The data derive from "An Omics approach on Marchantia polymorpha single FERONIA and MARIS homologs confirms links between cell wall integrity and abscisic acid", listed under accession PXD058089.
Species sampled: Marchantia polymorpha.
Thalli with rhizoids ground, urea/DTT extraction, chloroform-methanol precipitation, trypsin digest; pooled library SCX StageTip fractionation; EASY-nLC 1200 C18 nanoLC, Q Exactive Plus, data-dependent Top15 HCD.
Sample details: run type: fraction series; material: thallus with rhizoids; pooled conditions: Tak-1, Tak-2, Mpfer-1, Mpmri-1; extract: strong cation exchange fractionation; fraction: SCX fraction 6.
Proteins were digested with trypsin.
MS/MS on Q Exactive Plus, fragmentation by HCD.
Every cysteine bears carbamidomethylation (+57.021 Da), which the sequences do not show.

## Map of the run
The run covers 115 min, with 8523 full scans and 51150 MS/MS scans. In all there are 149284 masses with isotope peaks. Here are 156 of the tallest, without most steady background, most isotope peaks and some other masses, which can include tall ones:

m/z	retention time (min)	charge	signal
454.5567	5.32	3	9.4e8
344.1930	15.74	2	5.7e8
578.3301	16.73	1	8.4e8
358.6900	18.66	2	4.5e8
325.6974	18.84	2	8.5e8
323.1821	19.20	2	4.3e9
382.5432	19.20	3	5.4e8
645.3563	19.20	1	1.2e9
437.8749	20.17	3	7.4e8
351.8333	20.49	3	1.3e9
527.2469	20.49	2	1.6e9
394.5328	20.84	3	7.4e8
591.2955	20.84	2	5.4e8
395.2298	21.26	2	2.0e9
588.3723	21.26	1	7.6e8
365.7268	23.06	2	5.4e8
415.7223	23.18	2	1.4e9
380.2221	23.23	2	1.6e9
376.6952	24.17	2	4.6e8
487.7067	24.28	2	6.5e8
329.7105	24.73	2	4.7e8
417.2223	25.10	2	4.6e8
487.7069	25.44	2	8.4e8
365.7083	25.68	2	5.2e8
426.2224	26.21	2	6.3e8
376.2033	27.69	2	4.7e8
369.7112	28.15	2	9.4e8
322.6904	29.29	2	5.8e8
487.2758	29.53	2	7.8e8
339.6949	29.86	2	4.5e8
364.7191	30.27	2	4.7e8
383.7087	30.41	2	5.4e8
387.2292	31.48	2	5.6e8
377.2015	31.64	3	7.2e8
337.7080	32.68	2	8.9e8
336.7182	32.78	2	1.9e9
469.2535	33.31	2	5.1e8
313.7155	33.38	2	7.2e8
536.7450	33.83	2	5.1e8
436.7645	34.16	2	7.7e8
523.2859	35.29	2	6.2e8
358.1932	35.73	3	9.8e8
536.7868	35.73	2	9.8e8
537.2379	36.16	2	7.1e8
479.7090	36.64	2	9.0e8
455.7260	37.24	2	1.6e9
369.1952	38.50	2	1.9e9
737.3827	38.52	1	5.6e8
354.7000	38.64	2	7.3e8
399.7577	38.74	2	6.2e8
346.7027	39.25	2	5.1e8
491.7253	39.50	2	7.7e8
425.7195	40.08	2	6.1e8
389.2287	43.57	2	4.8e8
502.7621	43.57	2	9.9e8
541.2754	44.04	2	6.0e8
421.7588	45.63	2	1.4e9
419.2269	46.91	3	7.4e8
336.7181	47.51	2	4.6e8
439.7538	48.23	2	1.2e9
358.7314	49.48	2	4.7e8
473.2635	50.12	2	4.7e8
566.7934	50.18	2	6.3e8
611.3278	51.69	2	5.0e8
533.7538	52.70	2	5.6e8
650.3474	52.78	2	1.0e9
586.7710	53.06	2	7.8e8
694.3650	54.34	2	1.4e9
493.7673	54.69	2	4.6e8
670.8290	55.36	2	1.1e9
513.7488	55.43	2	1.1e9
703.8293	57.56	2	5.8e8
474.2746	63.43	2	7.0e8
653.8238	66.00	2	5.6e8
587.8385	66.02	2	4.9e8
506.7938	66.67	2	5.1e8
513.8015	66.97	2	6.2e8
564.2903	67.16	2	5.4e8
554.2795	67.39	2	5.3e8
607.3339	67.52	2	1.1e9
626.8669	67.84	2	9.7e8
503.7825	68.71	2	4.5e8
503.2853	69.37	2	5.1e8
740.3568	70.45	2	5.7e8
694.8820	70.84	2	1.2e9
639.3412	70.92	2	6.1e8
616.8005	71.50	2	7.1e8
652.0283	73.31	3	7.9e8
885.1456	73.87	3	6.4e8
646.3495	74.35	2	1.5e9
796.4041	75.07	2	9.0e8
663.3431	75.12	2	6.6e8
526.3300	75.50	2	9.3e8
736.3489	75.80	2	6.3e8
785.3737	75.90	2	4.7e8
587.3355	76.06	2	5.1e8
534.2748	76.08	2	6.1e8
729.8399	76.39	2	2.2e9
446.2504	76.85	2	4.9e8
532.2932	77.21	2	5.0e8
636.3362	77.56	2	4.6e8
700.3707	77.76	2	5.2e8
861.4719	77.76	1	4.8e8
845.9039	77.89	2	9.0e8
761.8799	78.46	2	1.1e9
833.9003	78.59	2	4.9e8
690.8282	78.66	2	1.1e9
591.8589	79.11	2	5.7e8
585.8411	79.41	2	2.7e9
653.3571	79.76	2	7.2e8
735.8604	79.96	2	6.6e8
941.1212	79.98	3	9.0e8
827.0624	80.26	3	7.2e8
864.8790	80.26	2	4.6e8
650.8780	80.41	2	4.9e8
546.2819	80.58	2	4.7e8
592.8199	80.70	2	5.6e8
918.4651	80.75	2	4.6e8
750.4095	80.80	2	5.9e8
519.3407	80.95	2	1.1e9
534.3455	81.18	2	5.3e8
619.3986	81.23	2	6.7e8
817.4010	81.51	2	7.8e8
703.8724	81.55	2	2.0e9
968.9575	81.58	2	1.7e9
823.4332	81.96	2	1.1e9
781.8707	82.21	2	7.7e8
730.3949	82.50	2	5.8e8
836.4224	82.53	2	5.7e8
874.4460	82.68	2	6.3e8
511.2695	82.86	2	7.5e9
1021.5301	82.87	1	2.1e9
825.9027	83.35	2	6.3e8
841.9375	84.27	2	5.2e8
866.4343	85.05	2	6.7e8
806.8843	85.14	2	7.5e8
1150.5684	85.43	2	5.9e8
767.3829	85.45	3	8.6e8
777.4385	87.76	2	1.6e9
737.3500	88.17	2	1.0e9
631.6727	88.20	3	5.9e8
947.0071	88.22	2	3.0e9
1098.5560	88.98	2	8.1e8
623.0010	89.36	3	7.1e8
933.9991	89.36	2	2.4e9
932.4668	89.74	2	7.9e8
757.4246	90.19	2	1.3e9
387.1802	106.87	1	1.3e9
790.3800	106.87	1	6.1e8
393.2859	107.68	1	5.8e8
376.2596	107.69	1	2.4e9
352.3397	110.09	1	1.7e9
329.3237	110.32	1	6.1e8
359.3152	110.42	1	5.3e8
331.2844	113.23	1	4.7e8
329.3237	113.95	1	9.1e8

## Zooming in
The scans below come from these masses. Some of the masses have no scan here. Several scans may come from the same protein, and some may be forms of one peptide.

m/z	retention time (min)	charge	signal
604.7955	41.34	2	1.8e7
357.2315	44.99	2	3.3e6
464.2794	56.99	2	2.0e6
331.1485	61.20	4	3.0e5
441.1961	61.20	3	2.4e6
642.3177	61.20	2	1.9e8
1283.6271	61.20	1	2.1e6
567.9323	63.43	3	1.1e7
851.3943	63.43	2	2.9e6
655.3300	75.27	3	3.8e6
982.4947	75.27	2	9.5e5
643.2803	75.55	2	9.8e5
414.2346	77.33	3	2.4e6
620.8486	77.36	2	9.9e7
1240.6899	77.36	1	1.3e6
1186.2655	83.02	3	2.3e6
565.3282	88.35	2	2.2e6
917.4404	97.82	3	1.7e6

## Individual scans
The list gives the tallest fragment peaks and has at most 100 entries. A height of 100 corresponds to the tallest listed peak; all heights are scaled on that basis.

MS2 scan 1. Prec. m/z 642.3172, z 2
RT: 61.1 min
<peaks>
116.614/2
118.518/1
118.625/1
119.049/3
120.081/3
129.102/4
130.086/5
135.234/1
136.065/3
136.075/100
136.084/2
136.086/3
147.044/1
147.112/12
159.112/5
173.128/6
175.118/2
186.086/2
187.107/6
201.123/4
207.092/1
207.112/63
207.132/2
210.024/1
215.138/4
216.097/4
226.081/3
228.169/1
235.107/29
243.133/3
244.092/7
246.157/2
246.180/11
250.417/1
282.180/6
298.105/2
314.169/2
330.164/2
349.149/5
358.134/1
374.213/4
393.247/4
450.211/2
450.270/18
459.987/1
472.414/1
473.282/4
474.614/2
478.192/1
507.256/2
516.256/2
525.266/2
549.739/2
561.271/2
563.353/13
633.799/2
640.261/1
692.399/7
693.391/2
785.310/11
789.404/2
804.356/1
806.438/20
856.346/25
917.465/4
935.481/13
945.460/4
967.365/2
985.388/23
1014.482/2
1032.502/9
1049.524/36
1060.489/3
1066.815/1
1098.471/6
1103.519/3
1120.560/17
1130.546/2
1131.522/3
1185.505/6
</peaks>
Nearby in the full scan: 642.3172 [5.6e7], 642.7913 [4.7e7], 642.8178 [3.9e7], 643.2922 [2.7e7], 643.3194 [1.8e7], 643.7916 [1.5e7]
Matched peaks: 147.112 = y1 +K, 246.180 = y2 +V, 393.247 = y3 +F, 450.270 = y4 +G, 563.353 = y5 +L, 282.180 = y5++, 692.399 = y6 +E, 806.438 = y7 +N, 935.481 = y8 +E, 1049.524 = y9 +N, 525.266 = y9++, 1120.560 = y10 +A, 235.107 = b2 +YA, 349.149 = b3 +N, 478.192 = b4 +E, 129.102 = y1-H2O, 130.086 = y1-NH3, 228.169 = y2-H2O, 789.404 = y7-NH3, 917.465 = y8-H2O, 1032.502 = y9-NH3, 516.256 = y9-H2O++, 207.112 = a2, 633.799 = precursor-NH3++, 186.086 = internal-AN, 215.138 = internal-EL-CO, 216.097 = internal-NE-CO, 226.081 = internal-NE-H2O, 243.133 = internal-EL, 244.092 = internal-NE, 358.134 = internal-NEN, 120.081 = F immonium, 136.075 = Y immonium
Leading candidate: YANENELGFVK
Match confidence: 99%

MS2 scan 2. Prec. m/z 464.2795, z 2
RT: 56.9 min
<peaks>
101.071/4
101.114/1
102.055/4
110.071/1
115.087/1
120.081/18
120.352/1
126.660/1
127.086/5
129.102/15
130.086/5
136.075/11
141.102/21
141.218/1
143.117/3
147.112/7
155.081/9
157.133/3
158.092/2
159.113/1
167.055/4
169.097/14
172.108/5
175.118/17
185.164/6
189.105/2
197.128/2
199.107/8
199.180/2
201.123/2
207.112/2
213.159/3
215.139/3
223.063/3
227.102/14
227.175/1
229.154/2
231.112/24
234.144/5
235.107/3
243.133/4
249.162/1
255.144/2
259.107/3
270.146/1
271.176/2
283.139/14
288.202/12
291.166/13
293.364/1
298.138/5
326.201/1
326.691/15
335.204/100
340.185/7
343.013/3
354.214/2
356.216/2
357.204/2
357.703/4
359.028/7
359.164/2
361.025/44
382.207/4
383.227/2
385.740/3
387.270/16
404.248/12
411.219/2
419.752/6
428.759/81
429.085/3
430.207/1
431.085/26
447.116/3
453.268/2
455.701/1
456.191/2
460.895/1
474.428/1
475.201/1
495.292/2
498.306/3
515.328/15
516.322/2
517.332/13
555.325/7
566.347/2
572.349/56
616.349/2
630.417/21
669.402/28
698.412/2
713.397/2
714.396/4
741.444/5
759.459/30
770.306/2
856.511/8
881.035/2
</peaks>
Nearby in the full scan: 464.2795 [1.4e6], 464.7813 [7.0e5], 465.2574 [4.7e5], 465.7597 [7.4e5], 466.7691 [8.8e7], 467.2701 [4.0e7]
Matched peaks: 147.112 = y1 +K, 234.144 = y2 +S, 291.166 = y3 +G, 404.248 = y4 +L, 517.332 = y5 +L, 630.417 = y6 +L, 759.459 = y7 +E, 856.511 = y8 +P, 428.759 = y8++, 169.097 = b2 +AP, 298.138 = b3 +E, 411.219 = b4 +L, 129.102 = y1-H2O, 130.086 = y1-NH3, 741.444 = y7-H2O, 419.752 = y8-H2O++, 141.102 = a2, 270.146 = a3, 383.227 = a4, 340.185 = internal-PEL, 356.216 = internal-ELL, 453.268 = internal-PELL, 102.055 = E immonium
Leading candidate: APELLLGSK
Match confidence: 99%

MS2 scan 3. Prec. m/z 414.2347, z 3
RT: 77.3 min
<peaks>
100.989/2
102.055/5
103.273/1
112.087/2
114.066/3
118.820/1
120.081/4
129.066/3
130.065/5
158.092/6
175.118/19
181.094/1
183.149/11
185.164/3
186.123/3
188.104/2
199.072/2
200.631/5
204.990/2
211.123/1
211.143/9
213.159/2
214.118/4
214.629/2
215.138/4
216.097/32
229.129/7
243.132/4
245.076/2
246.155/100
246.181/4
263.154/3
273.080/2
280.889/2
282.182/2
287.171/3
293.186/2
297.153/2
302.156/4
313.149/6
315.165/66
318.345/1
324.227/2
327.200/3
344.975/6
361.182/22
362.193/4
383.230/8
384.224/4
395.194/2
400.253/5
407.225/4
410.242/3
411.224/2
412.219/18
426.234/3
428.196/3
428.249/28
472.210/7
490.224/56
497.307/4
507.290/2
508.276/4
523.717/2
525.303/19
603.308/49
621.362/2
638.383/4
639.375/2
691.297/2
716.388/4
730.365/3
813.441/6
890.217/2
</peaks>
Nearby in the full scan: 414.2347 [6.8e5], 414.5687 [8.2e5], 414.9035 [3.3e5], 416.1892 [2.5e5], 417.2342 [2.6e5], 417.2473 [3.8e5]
Matched peaks: 175.118 = y1 +R, 246.155 = y2 +A, 361.182 = y3 +D, 181.094 = y3++, 490.224 = y4 +E, 603.308 = y5 +I, 302.156 = y5++, 716.388 = y6 +I, 813.441 = y7 +P, 407.225 = y7++, 216.097 = b2 +TN, 315.165 = b3 +V, 428.249 = b4 +I, 525.303 = b5 +P, 638.383 = b6 +I, 158.092 = y1-NH3, 229.129 = y2-NH3, 472.210 = y4-H2O, 199.072 = b2-NH3, 297.153 = b3-H2O, 410.242 = b4-H2O, 411.224 = b4-NH3, 507.290 = b5-H2O, 508.276 = b5-NH3, 621.362 = b6-NH3, 188.104 = a2, 287.171 = a3, 400.253 = a4, 497.307 = a5, 183.149 = internal-IP-CO, 185.164 = internal-VI-CO, 186.123 = internal-NV-CO, 211.143 = internal-IP, 213.159 = internal-VI, 214.118 = internal-NV, 215.138 = internal-IE-CO, 243.132 = internal-IE, 245.076 = internal-ED, 324.227 = internal-IPI, 327.200 = internal-NVI, 102.055 = E immonium, 112.087 = R-NH3 immonium
Leading candidate: TNVIPIIEDAR
Match confidence: 99%

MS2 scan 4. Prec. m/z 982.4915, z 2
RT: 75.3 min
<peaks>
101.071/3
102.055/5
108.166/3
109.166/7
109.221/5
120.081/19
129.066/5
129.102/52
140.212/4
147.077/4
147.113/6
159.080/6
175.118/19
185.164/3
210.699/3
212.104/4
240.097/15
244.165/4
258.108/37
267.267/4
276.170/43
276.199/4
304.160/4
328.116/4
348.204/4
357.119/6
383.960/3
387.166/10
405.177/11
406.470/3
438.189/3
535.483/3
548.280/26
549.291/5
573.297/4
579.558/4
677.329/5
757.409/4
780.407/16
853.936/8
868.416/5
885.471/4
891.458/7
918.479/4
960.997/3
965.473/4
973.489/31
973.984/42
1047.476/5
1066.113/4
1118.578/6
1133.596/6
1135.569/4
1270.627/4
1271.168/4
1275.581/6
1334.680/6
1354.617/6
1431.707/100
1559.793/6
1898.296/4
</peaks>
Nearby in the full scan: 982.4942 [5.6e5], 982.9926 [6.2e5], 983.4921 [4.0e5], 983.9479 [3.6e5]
Matched peaks: 175.118 = y1 +R, 304.160 = y2 +E, 548.280 = y4 +PF, 677.329 = y5 +E, 891.458 = y7 +TL, 1118.578 = y9 +QV, 1334.680 = y11 +SE, 1431.707 = y12 +P, 1559.793 = y13 +K, 780.407 = y13++, 853.936 = y14++ +F, 258.108 = b2 +EQ, 405.177 = b3 +F, 240.097 = b2-H2O, 387.166 = b3-H2O, 1270.627 = b11-NH3, 102.055 = a1, 973.489 = precursor-H2O++, 973.984 = precursor-NH3++, 276.170 = internal-FK, 101.071 = Q immonium, 120.081 = F immonium
Leading candidate: EQFKPSEQVTLEPFER
Match confidence: 99%

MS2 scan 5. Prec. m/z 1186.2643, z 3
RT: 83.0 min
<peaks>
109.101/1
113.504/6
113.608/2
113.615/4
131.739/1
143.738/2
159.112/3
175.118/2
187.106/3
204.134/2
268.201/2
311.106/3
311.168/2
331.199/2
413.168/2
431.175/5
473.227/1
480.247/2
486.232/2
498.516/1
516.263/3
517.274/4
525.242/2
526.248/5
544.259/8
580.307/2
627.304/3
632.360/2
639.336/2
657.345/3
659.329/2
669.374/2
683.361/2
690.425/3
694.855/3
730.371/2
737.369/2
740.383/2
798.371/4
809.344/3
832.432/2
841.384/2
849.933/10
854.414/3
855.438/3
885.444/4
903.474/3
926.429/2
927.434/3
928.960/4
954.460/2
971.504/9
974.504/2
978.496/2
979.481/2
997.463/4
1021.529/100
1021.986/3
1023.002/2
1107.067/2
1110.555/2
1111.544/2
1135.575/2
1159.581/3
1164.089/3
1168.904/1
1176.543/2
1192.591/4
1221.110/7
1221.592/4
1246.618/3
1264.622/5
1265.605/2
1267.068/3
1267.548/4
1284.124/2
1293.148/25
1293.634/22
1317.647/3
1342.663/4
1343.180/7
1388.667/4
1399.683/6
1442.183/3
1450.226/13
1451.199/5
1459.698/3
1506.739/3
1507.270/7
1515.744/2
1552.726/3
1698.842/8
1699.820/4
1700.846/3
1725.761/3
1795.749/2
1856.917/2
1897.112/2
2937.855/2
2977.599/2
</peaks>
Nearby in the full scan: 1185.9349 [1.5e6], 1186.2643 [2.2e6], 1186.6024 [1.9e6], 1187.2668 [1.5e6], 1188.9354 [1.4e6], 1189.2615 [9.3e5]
Matched peaks: 632.360 = y5, 832.432 = y7 +AE, 903.474 = y8 +A, 974.504 = y9 +A, 1159.581 = y12 +GGA, 580.307 = y12++, 1246.618 = y13 +S, 1317.647 = y14 +A, 659.329 = y14++, 1388.667 = y15 +A, 694.855 = y15++, 1459.698 = y16 +A, 730.371 = y16++, 1698.842 = y19 +PAA, 849.933 = y19++, 885.444 = y20++ +A, 1856.917 = y21 +S, 928.960 = y21++, 978.496 = y22++ +V, 1107.067 = y25++ +AVS, 1135.575 = y26++ +G, 1164.089 = y27++ +G, 1192.591 = y28++ +G, 1221.110 = y29++ +G, 1264.622 = y30++ +S, 1293.148 = y31++ +G, 1342.663 = y32++ +V, 1399.683 = y33++ +N, 1450.226 = y34++ +T, 1506.739 = y35++ +I, 187.106 = b2 +SV, 431.175 = b4 +ED, 544.259 = b5 +L, 657.345 = b6 +I, 971.504 = b9 +TNV, 1699.820 = b19, 516.263 = y4-NH3, 1284.124 = y31-H2O++, 413.168 = b4-H2O, 526.248 = b5-H2O, 639.336 = b6-H2O, 740.383 = b7-H2O, 854.414 = b8-H2O, 954.460 = b9-NH3, 159.112 = a2, 311.168 = internal-APAA
Leading candidate: SVEDLITNVGSGGGGAVSVSAPAAAAASGGAAAAEVKEEK isolated at M+1
Match confidence: 99%

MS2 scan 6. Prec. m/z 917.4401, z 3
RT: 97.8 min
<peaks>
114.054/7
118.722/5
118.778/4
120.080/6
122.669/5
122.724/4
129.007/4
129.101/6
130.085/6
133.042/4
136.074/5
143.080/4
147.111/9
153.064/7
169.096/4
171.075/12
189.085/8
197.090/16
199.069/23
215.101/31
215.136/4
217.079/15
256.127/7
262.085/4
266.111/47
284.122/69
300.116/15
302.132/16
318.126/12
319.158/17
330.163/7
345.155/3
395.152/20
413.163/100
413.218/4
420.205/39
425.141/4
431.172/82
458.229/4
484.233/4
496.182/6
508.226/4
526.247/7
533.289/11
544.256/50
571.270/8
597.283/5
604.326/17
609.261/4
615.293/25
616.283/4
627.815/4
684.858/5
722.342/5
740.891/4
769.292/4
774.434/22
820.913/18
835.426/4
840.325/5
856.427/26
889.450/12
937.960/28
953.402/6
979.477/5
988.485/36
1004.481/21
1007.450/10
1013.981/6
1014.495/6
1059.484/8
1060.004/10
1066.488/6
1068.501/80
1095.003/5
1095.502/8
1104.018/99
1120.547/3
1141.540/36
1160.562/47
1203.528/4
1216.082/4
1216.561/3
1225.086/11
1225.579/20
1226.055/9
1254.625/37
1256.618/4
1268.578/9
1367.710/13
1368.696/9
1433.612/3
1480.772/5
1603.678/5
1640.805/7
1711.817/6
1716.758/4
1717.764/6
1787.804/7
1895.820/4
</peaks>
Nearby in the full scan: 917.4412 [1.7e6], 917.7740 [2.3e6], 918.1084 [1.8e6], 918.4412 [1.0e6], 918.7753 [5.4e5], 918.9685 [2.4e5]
Matched peaks: 147.111 = y1 +K, 319.158 = y3 +GD, 420.205 = y4 +T, 533.289 = y5 +I, 604.326 = y6 +A, 774.434 = y8 +GI, 889.450 = y9 +D, 1004.481 = y10 +D, 1141.540 = y11 +H, 571.270 = y11++, 1254.625 = y12 +L, 627.815 = y12++, 1367.710 = y13 +I, 1480.772 = y14 +L, 740.891 = y14++, 1640.805 = y15 +C, 820.913 = y15++, 856.427 = y16++ +A, 937.960 = y17++ +Y, 988.485 = y18++ +T, 1068.501 = y19++ +C, 1104.018 = y20++ +A, 1160.562 = y21++ +L, 1225.086 = y22++ +E, 1268.578 = y23++ +S, 114.054 = b1 +[+42.0106]-A, 215.101 = b2 +T, 302.132 = b3 +S, 431.172 = b4 +E, 544.256 = b5 +L, 615.293 = b6 +A, 1216.561 = b22++, 129.101 = y1-H2O, 130.085 = y1-NH3, 979.477 = y18-H2O++, 1059.484 = y19-H2O++, 1095.003 = y20-H2O++, 1095.502 = y20-NH3++, 1216.082 = y22-H2O++, 197.090 = b2-H2O, 284.122 = b3-H2O, 413.163 = b4-H2O, 526.247 = b5-H2O, 597.283 = b6-H2O, 171.075 = internal-TS-H2O, 189.085 = internal-TS, 199.069 = internal-SE-H2O, 215.136 = internal-IT, 217.079 = internal-SE, 262.085 = internal-CT, 300.116 = internal-TSE-H2O, 318.126 = internal-TSE, 330.163 = internal-SEL, 345.155 = internal-LAC, 425.141 = internal-HDDG, 496.182 = internal-ACTY, 133.042 = C(cam) immonium, 136.074 = Y immonium, 1225.579 = y22++ isotope
Leading candidate: [+42.0106]-ATSELACTYACLILHDDGIAITGDK
Match confidence: 99%

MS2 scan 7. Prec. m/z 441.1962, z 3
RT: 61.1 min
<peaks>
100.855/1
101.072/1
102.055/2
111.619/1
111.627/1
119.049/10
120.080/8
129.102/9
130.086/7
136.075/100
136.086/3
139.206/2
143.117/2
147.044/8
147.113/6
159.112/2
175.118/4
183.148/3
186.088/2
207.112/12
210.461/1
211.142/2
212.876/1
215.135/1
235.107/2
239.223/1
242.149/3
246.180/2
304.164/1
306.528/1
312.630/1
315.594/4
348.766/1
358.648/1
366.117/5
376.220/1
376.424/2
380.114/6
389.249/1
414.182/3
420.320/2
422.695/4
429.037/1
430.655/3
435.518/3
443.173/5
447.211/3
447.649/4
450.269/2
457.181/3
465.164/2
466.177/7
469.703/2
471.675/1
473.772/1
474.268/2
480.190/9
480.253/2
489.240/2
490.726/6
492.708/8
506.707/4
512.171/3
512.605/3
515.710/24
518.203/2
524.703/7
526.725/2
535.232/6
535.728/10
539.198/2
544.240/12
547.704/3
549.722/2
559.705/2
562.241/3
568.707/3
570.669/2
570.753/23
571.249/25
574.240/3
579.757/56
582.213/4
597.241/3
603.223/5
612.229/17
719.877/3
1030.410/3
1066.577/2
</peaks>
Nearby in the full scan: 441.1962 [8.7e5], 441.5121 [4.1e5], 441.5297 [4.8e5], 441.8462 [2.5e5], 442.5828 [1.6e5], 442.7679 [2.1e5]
Relative to scan 1, this peptide measures about 37.95 Da heavier. Recurring here: scan 1's b2, y1, y2 and y4. Moved by the same mass, divided by the ion's charge: that scan's y9++ to 544.240.
Matched peaks: 147.113 = y1 +K, 246.180 = y2 +V, 450.269 = y4 +GF, 422.695 = y7++ +NE[+37.9469]L, 544.240 = y9++ +NE, 579.757 = y10++ +A, 235.107 = b2 +YA, 129.102 = y1-H2O, 130.086 = y1-NH3, 376.220 = y3-NH3, 414.182 = y7-NH3++, 535.232 = y9-H2O++, 535.728 = y9-NH3++, 570.753 = y10-H2O++, 571.249 = y10-NH3++, 207.112 = a2, 435.518 = precursor-NH3+++, 186.088 = internal-AN, 304.164 = internal-GFV, 102.055 = E immonium, 120.080 = F immonium, 136.075 = Y immonium
Leading candidate: YANENELGFVK with a calcium ion in place of two protons (+37.947 Da) (unlocalised)
Match confidence: 90%

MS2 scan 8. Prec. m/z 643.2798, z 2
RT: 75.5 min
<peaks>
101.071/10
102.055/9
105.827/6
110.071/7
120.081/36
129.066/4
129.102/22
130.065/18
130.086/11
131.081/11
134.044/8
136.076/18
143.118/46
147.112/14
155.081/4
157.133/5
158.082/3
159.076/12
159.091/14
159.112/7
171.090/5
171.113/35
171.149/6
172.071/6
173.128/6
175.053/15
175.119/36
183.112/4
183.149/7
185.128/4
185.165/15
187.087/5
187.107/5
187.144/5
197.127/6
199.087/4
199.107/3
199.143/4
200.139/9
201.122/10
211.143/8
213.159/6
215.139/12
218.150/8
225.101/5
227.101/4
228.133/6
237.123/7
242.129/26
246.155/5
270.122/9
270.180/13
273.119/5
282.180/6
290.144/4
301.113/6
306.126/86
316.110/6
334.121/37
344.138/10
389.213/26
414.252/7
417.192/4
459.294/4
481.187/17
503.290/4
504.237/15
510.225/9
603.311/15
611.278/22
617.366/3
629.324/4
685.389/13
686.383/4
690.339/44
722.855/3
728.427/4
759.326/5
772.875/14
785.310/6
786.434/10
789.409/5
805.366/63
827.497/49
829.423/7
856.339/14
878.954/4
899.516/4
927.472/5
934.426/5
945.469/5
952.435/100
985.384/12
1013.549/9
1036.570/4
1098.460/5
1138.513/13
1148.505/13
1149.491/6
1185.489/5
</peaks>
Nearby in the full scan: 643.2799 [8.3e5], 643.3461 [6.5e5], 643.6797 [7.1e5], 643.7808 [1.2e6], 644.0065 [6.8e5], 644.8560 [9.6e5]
Matched peaks: 175.119 = y1 +R, 290.144 = y2 +D, 389.213 = y3 +V, 504.237 = y4 +D, 603.311 = y5 +V, 690.339 = y6 +S, 805.366 = y7 +D, 952.435 = y8 +F, 1138.513 = y9 +W, 334.121 = b2 +M[+15.9949]W, 481.187 = b3 +F, 273.119 = y2-NH3, 934.426 = y8-H2O, 270.122 = b2-CH4SO, 316.110 = b2-H2O, 417.192 = b3-CH4SO, 306.126 = a2, 611.278 = precursor-CH4SO++, 159.112 = internal-SV-CO, 187.107 = internal-SV, 120.081 = F immonium, 159.091 = W immonium
Leading candidate: M[+15.9949]WFDSVDVDR
Match confidence: 99%

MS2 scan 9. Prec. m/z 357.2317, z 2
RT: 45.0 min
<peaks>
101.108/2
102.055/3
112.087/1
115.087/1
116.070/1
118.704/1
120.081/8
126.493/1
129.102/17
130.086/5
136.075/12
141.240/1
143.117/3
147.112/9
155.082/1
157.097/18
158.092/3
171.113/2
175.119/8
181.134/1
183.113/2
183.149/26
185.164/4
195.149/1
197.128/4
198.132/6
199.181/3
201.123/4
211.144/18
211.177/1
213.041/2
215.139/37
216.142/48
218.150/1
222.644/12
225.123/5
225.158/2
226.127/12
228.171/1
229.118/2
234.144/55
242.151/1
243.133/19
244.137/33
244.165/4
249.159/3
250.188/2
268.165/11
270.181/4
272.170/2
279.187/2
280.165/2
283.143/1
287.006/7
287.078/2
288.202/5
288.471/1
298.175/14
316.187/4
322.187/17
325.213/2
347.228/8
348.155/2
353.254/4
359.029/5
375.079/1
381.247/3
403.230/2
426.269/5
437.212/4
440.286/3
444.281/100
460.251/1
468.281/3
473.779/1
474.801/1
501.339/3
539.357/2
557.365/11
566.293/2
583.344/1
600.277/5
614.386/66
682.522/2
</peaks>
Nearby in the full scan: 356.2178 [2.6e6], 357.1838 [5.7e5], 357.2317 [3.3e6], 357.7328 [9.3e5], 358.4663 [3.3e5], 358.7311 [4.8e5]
Matched peaks: 147.112 = y1 +K, 234.144 = y2 +S, 347.228 = y3 +I, 444.281 = y4 +P, 222.644 = y4++, 557.365 = y5 +L, 279.187 = y5++, 614.386 = y6 +G, 157.097 = b2 +VG, 270.181 = b3 +L, 130.086 = y1-NH3, 426.269 = y4-H2O, 539.357 = y5-H2O, 129.102 = a2, 143.117 = internal-GL-CO, 171.113 = internal-GL, 183.113 = internal-IS-H2O, 183.149 = internal-LP-CO, 201.123 = internal-IS, 211.144 = internal-LP, 268.165 = internal-GLP, 280.165 = internal-PIS-H2O, 298.175 = internal-PIS, 381.247 = internal-GLPI, 101.108 = K immonium
Leading candidate: VGLPISK
Match confidence: 99%

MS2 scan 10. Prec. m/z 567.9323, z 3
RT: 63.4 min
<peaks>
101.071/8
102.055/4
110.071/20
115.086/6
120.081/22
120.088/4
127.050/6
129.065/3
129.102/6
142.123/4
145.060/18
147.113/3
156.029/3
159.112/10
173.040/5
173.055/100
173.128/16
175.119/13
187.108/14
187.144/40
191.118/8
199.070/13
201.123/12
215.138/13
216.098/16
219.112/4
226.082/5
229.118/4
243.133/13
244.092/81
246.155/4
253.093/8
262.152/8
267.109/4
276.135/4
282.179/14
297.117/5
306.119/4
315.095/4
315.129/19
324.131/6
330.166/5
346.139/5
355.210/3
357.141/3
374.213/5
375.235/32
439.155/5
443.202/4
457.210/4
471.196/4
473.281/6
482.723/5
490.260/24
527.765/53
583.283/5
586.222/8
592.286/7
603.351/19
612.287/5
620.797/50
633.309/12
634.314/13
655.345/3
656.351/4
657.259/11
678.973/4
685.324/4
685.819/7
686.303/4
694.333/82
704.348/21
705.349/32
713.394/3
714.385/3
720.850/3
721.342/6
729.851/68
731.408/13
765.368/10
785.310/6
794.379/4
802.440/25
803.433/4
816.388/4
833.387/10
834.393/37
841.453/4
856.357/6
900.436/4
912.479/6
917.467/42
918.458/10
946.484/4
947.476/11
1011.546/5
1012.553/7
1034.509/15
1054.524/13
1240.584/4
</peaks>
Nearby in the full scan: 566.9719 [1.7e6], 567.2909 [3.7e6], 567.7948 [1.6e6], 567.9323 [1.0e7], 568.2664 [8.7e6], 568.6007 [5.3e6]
Matched peaks: 175.119 = y1 +R, 262.152 = y2 +S, 375.235 = y3 +L, 490.260 = y4 +D, 731.408 = y6 +QL, 802.440 = y7 +A, 917.467 = y8 +D, 1054.524 = y9 +H, 527.765 = y9++, 592.286 = y10++ +E, 1240.584 = y11 +G, 620.797 = y11++, 694.333 = y12++ +F, 729.851 = y13++ +A, 765.368 = y14++ +A, 173.055 = b2 +DG, 244.092 = b3 +A, 315.129 = b4 +A, 713.394 = y6-H2O, 900.436 = y8-NH3, 583.283 = y10-H2O++, 612.287 = y11-NH3++, 685.324 = y12-H2O++, 685.819 = y12-NH3++, 720.850 = y13-H2O++, 721.342 = y13-NH3++, 226.082 = b3-H2O, 297.117 = b4-H2O, 145.060 = a2, 216.098 = a3, 129.065 = internal-GA, 173.128 = internal-LS-CO, 191.118 = internal-AF-CO, 201.123 = internal-LS, 219.112 = internal-AF, 229.118 = internal-LD, 253.093 = internal-HD, 267.109 = internal-EH, 276.135 = internal-AFG, 306.119 = internal-GEH-H2O, 324.131 = internal-GEH, 439.155 = internal-GEHD, 471.196 = internal-FGEH, 101.071 = Q immonium, 102.055 = E immonium, 110.071 = H immonium, 120.081 = F immonium
Leading candidate: DGAAFGEHDAQLDLSR
Match confidence: 99%
Likely co-fragmented peptide: VSLEACVQAR [z=2] - 187.108 = b2, 246.155 = y2, 374.213 = y3, 473.281 = y4, 633.309 = y5, 704.348 = y6, 833.387 = y7

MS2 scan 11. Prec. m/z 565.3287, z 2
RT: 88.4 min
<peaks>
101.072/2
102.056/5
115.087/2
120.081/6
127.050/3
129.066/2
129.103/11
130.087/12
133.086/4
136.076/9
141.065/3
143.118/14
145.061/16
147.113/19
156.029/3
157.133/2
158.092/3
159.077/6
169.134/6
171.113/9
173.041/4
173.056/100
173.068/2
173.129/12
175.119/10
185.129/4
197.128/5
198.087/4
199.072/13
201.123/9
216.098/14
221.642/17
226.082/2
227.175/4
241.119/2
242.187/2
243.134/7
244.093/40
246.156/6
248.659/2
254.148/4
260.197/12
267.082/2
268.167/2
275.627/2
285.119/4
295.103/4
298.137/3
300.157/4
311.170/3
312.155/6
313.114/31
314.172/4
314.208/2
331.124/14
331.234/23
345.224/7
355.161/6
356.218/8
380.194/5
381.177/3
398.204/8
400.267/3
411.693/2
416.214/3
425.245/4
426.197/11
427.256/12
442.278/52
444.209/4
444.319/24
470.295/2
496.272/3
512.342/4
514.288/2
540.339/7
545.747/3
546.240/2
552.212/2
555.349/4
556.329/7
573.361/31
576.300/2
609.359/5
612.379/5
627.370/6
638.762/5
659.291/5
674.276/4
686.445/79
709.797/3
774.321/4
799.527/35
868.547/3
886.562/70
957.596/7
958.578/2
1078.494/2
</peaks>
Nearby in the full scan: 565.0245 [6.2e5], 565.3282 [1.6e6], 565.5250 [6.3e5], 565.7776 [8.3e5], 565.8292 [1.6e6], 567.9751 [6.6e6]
Matched peaks: 147.113 = y1 +K, 260.197 = y2 +L, 331.234 = y3 +A, 444.319 = y4 +I, 573.361 = y5 +E, 686.445 = y6 +L, 799.527 = y7 +L, 400.267 = y7++, 886.562 = y8 +S, 957.596 = y9 +A, 173.056 = b2 +DG, 244.093 = b3 +A, 331.124 = b4 +S, 444.209 = b5 +L, 129.103 = y1-H2O, 130.087 = y1-NH3, 242.187 = y2-H2O, 314.208 = y3-NH3, 555.349 = y5-H2O, 868.547 = y8-H2O, 470.295 = y9-H2O++, 226.082 = b3-H2O, 313.114 = b4-H2O, 426.197 = b5-H2O, 145.061 = a2, 216.098 = a3, 416.214 = a5, 101.072 = internal-GA-CO, 129.066 = internal-GA, 141.065 = internal-AS-H2O, 157.133 = internal-IA-CO, 159.077 = internal-AS, 173.129 = internal-SL-CO, 185.129 = internal-IA, 201.123 = internal-SL, 227.175 = internal-LL, 243.134 = internal-LE, 314.172 = internal-EIA, 356.218 = internal-LLE, 427.256 = internal-LEIA, 102.056 = E immonium
Leading candidate: DGASLLEIALK
Match confidence: 99%

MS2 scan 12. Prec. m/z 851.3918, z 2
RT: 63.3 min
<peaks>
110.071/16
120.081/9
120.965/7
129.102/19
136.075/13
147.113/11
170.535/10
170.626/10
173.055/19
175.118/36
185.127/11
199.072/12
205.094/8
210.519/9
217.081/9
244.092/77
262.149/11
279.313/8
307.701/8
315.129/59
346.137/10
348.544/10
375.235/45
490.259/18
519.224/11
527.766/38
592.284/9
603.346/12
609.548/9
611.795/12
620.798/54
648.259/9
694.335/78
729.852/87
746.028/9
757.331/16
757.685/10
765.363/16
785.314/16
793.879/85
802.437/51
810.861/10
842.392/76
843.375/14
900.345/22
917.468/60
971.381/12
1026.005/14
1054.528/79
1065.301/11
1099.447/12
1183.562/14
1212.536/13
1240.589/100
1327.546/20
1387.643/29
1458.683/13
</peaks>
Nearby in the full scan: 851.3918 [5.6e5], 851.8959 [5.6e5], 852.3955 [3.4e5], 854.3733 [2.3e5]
The same neutral mass as scan 10, in a different charge state and at about the same time. Shared peaks include scan 10's y9, y9++, y10++, y11, y11++, y12++, y13++ and y14++.
Matched peaks: 175.118 = y1 +R, 262.149 = y2 +S, 375.235 = y3 +L, 490.259 = y4 +D, 603.346 = y5 +L, 802.437 = y7 +AQ, 917.468 = y8 +D, 1054.528 = y9 +H, 527.766 = y9++, 1183.562 = y10 +E, 592.284 = y10++, 1240.589 = y11 +G, 620.798 = y11++, 1387.643 = y12 +F, 694.335 = y12++, 1458.683 = y13 +A, 729.852 = y13++, 765.363 = y14++ +A, 793.879 = y15++ +G, 173.055 = b2 +DG, 244.092 = b3 +A, 315.129 = b4 +A, 519.224 = b6 +FG, 648.259 = b7 +E, 785.314 = b8 +H, 900.345 = b9 +D, 971.381 = b10 +A, 1099.447 = b11 +Q, 1212.536 = b12 +L, 1327.546 = b13 +D, 611.795 = y11-H2O++, 842.392 = precursor-H2O++, 110.071 = H immonium, 120.081 = F immonium
Leading candidate: DGAAFGEHDAQLDLSR
Match confidence: 99%

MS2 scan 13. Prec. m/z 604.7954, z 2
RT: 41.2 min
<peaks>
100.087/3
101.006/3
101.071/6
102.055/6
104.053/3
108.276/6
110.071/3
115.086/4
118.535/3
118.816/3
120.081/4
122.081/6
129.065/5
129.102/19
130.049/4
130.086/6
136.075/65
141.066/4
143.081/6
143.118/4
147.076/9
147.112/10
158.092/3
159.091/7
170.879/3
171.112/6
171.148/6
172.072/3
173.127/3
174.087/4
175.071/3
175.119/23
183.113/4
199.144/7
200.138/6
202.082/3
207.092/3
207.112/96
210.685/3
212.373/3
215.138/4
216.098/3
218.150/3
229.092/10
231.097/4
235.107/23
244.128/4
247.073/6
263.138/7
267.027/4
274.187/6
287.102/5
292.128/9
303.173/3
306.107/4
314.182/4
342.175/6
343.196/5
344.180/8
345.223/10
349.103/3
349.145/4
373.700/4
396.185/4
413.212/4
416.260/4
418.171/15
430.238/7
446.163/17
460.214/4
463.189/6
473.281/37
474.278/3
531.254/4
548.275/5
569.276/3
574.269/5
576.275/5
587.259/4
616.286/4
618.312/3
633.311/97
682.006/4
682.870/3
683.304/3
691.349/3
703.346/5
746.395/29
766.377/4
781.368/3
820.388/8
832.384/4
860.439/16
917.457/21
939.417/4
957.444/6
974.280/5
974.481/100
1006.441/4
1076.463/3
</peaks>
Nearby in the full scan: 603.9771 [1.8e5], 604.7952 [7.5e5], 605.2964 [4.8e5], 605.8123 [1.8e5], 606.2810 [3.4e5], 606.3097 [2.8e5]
Matched peaks: 175.119 = y1 +R, 274.187 = y2 +V, 345.223 = y3 +A, 416.260 = y4 +A, 473.281 = y5 +G, 633.311 = y6 +C, 746.395 = y7 +I, 373.700 = y7++, 860.439 = y8 +N, 917.457 = y9 +G, 974.481 = y10 +G, 569.276 = y11++ +Y, 235.107 = b2 +AY, 292.128 = b3 +G, 349.145 = b4 +G, 463.189 = b5 +N, 576.275 = b6 +I, 158.092 = y1-NH3, 616.286 = y6-NH3, 957.444 = y10-NH3, 446.163 = b5-NH3, 207.112 = a2, 101.071 = internal-GA-CO, 115.086 = internal-AA-CO, 129.065 = internal-GA, 143.081 = internal-AA, 143.118 = internal-AV-CO, 171.112 = internal-AV, 172.072 = internal-GN, 229.092 = internal-GGN, 342.175 = internal-GGNI, 136.075 = Y immonium
Leading candidate: AYGGNICGAAVR
Match confidence: 99%

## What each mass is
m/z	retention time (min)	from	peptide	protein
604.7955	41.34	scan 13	AYGGNICGAAVR	60S ribosomal protein L34 (A0A176WNY9)
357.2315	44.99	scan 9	VGLPISK	Uncharacterized protein (A0A176VQX4)
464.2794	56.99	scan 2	APELLLGSK	cyclin-dependent kinase (A0AAF6BVJ8)
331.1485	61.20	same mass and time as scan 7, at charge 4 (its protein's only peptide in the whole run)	YANENELGFVK with a calcium ion in place of two protons (+37.947 Da) (unlocalised)	Photosystem II reaction center Psb28 protein (A0A176W136) (rests on one peptide)
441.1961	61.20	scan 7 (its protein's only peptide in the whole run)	YANENELGFVK with a calcium ion in place of two protons (+37.947 Da); the site is not settled	Photosystem II reaction center Psb28 protein (A0A176W136) (rests on one peptide)
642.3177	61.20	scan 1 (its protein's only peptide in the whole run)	YANENELGFVK	Photosystem II reaction center Psb28 protein (A0A176W136) (rests on one peptide)
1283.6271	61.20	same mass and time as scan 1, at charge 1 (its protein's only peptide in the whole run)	YANENELGFVK	Photosystem II reaction center Psb28 protein (A0A176W136) (rests on one peptide)
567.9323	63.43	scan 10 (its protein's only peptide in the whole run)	DGAAFGEHDAQLDLSR	Ureidoglycolate hydrolase (A0AAF6AKU7) (rests on one peptide)
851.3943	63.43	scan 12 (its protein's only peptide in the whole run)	DGAAFGEHDAQLDLSR	Ureidoglycolate hydrolase (A0AAF6AKU7) (rests on one peptide)
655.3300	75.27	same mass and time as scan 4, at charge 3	EQFKPSEQVTLEPFER	rRNA 2'-O-methyltransferase fibrillarin (A0A176VMA2)
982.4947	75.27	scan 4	EQFKPSEQVTLEPFER	rRNA 2'-O-methyltransferase fibrillarin (A0A176VMA2)
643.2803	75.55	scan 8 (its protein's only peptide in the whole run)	M[+15.9949]WFDSVDVDR	EF-hand domain-containing protein (A0AAF6BHW4) (rests on one peptide)
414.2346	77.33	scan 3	TNVIPIIEDAR	rRNA 2'-O-methyltransferase fibrillarin (A0A176VMA2)
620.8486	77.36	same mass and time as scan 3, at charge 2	TNVIPIIEDAR	rRNA 2'-O-methyltransferase fibrillarin (A0A176VMA2)
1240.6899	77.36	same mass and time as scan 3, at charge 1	TNVIPIIEDAR	rRNA 2'-O-methyltransferase fibrillarin (A0A176VMA2)
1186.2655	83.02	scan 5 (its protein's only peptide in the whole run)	SVEDLITNVGSGGGGAVSVSAPAAAAASGGAAAAEVKEEK isolated at M+1	60S acidic ribosomal protein P1 (A0AAF6AWV4) (rests on one peptide)
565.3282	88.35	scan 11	DGASLLEIALK	Uncharacterized protein (A0A176VQX4)
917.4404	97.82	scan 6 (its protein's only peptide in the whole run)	[+42.0106]-ATSELACTYACLILHDDGIAITGDK	60S acidic ribosomal protein P1 (A0AAF6AWV4) (rests on one peptide)

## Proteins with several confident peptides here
- Scans 3 and 4: 2 peptides of rRNA 2'-O-methyltransferase fibrillarin (AXG93_3256s1430, A0A176VMA2). These scans cover residues 197-207 and 278-293 of its 312 residues.
- Scans 5 and 6: 2 peptides of 60S acidic ribosomal protein P1 (Mp_3g02890, A0AAF6AWV4). These scans cover residues 2-26 and 54-93 of its 111 residues.
- Scans 9 and 11: 2 peptides of Uncharacterized protein (AXG93_2675s1350, A0A176VQX4). These scans cover residues 156-162 and 300-310 of its 342 residues.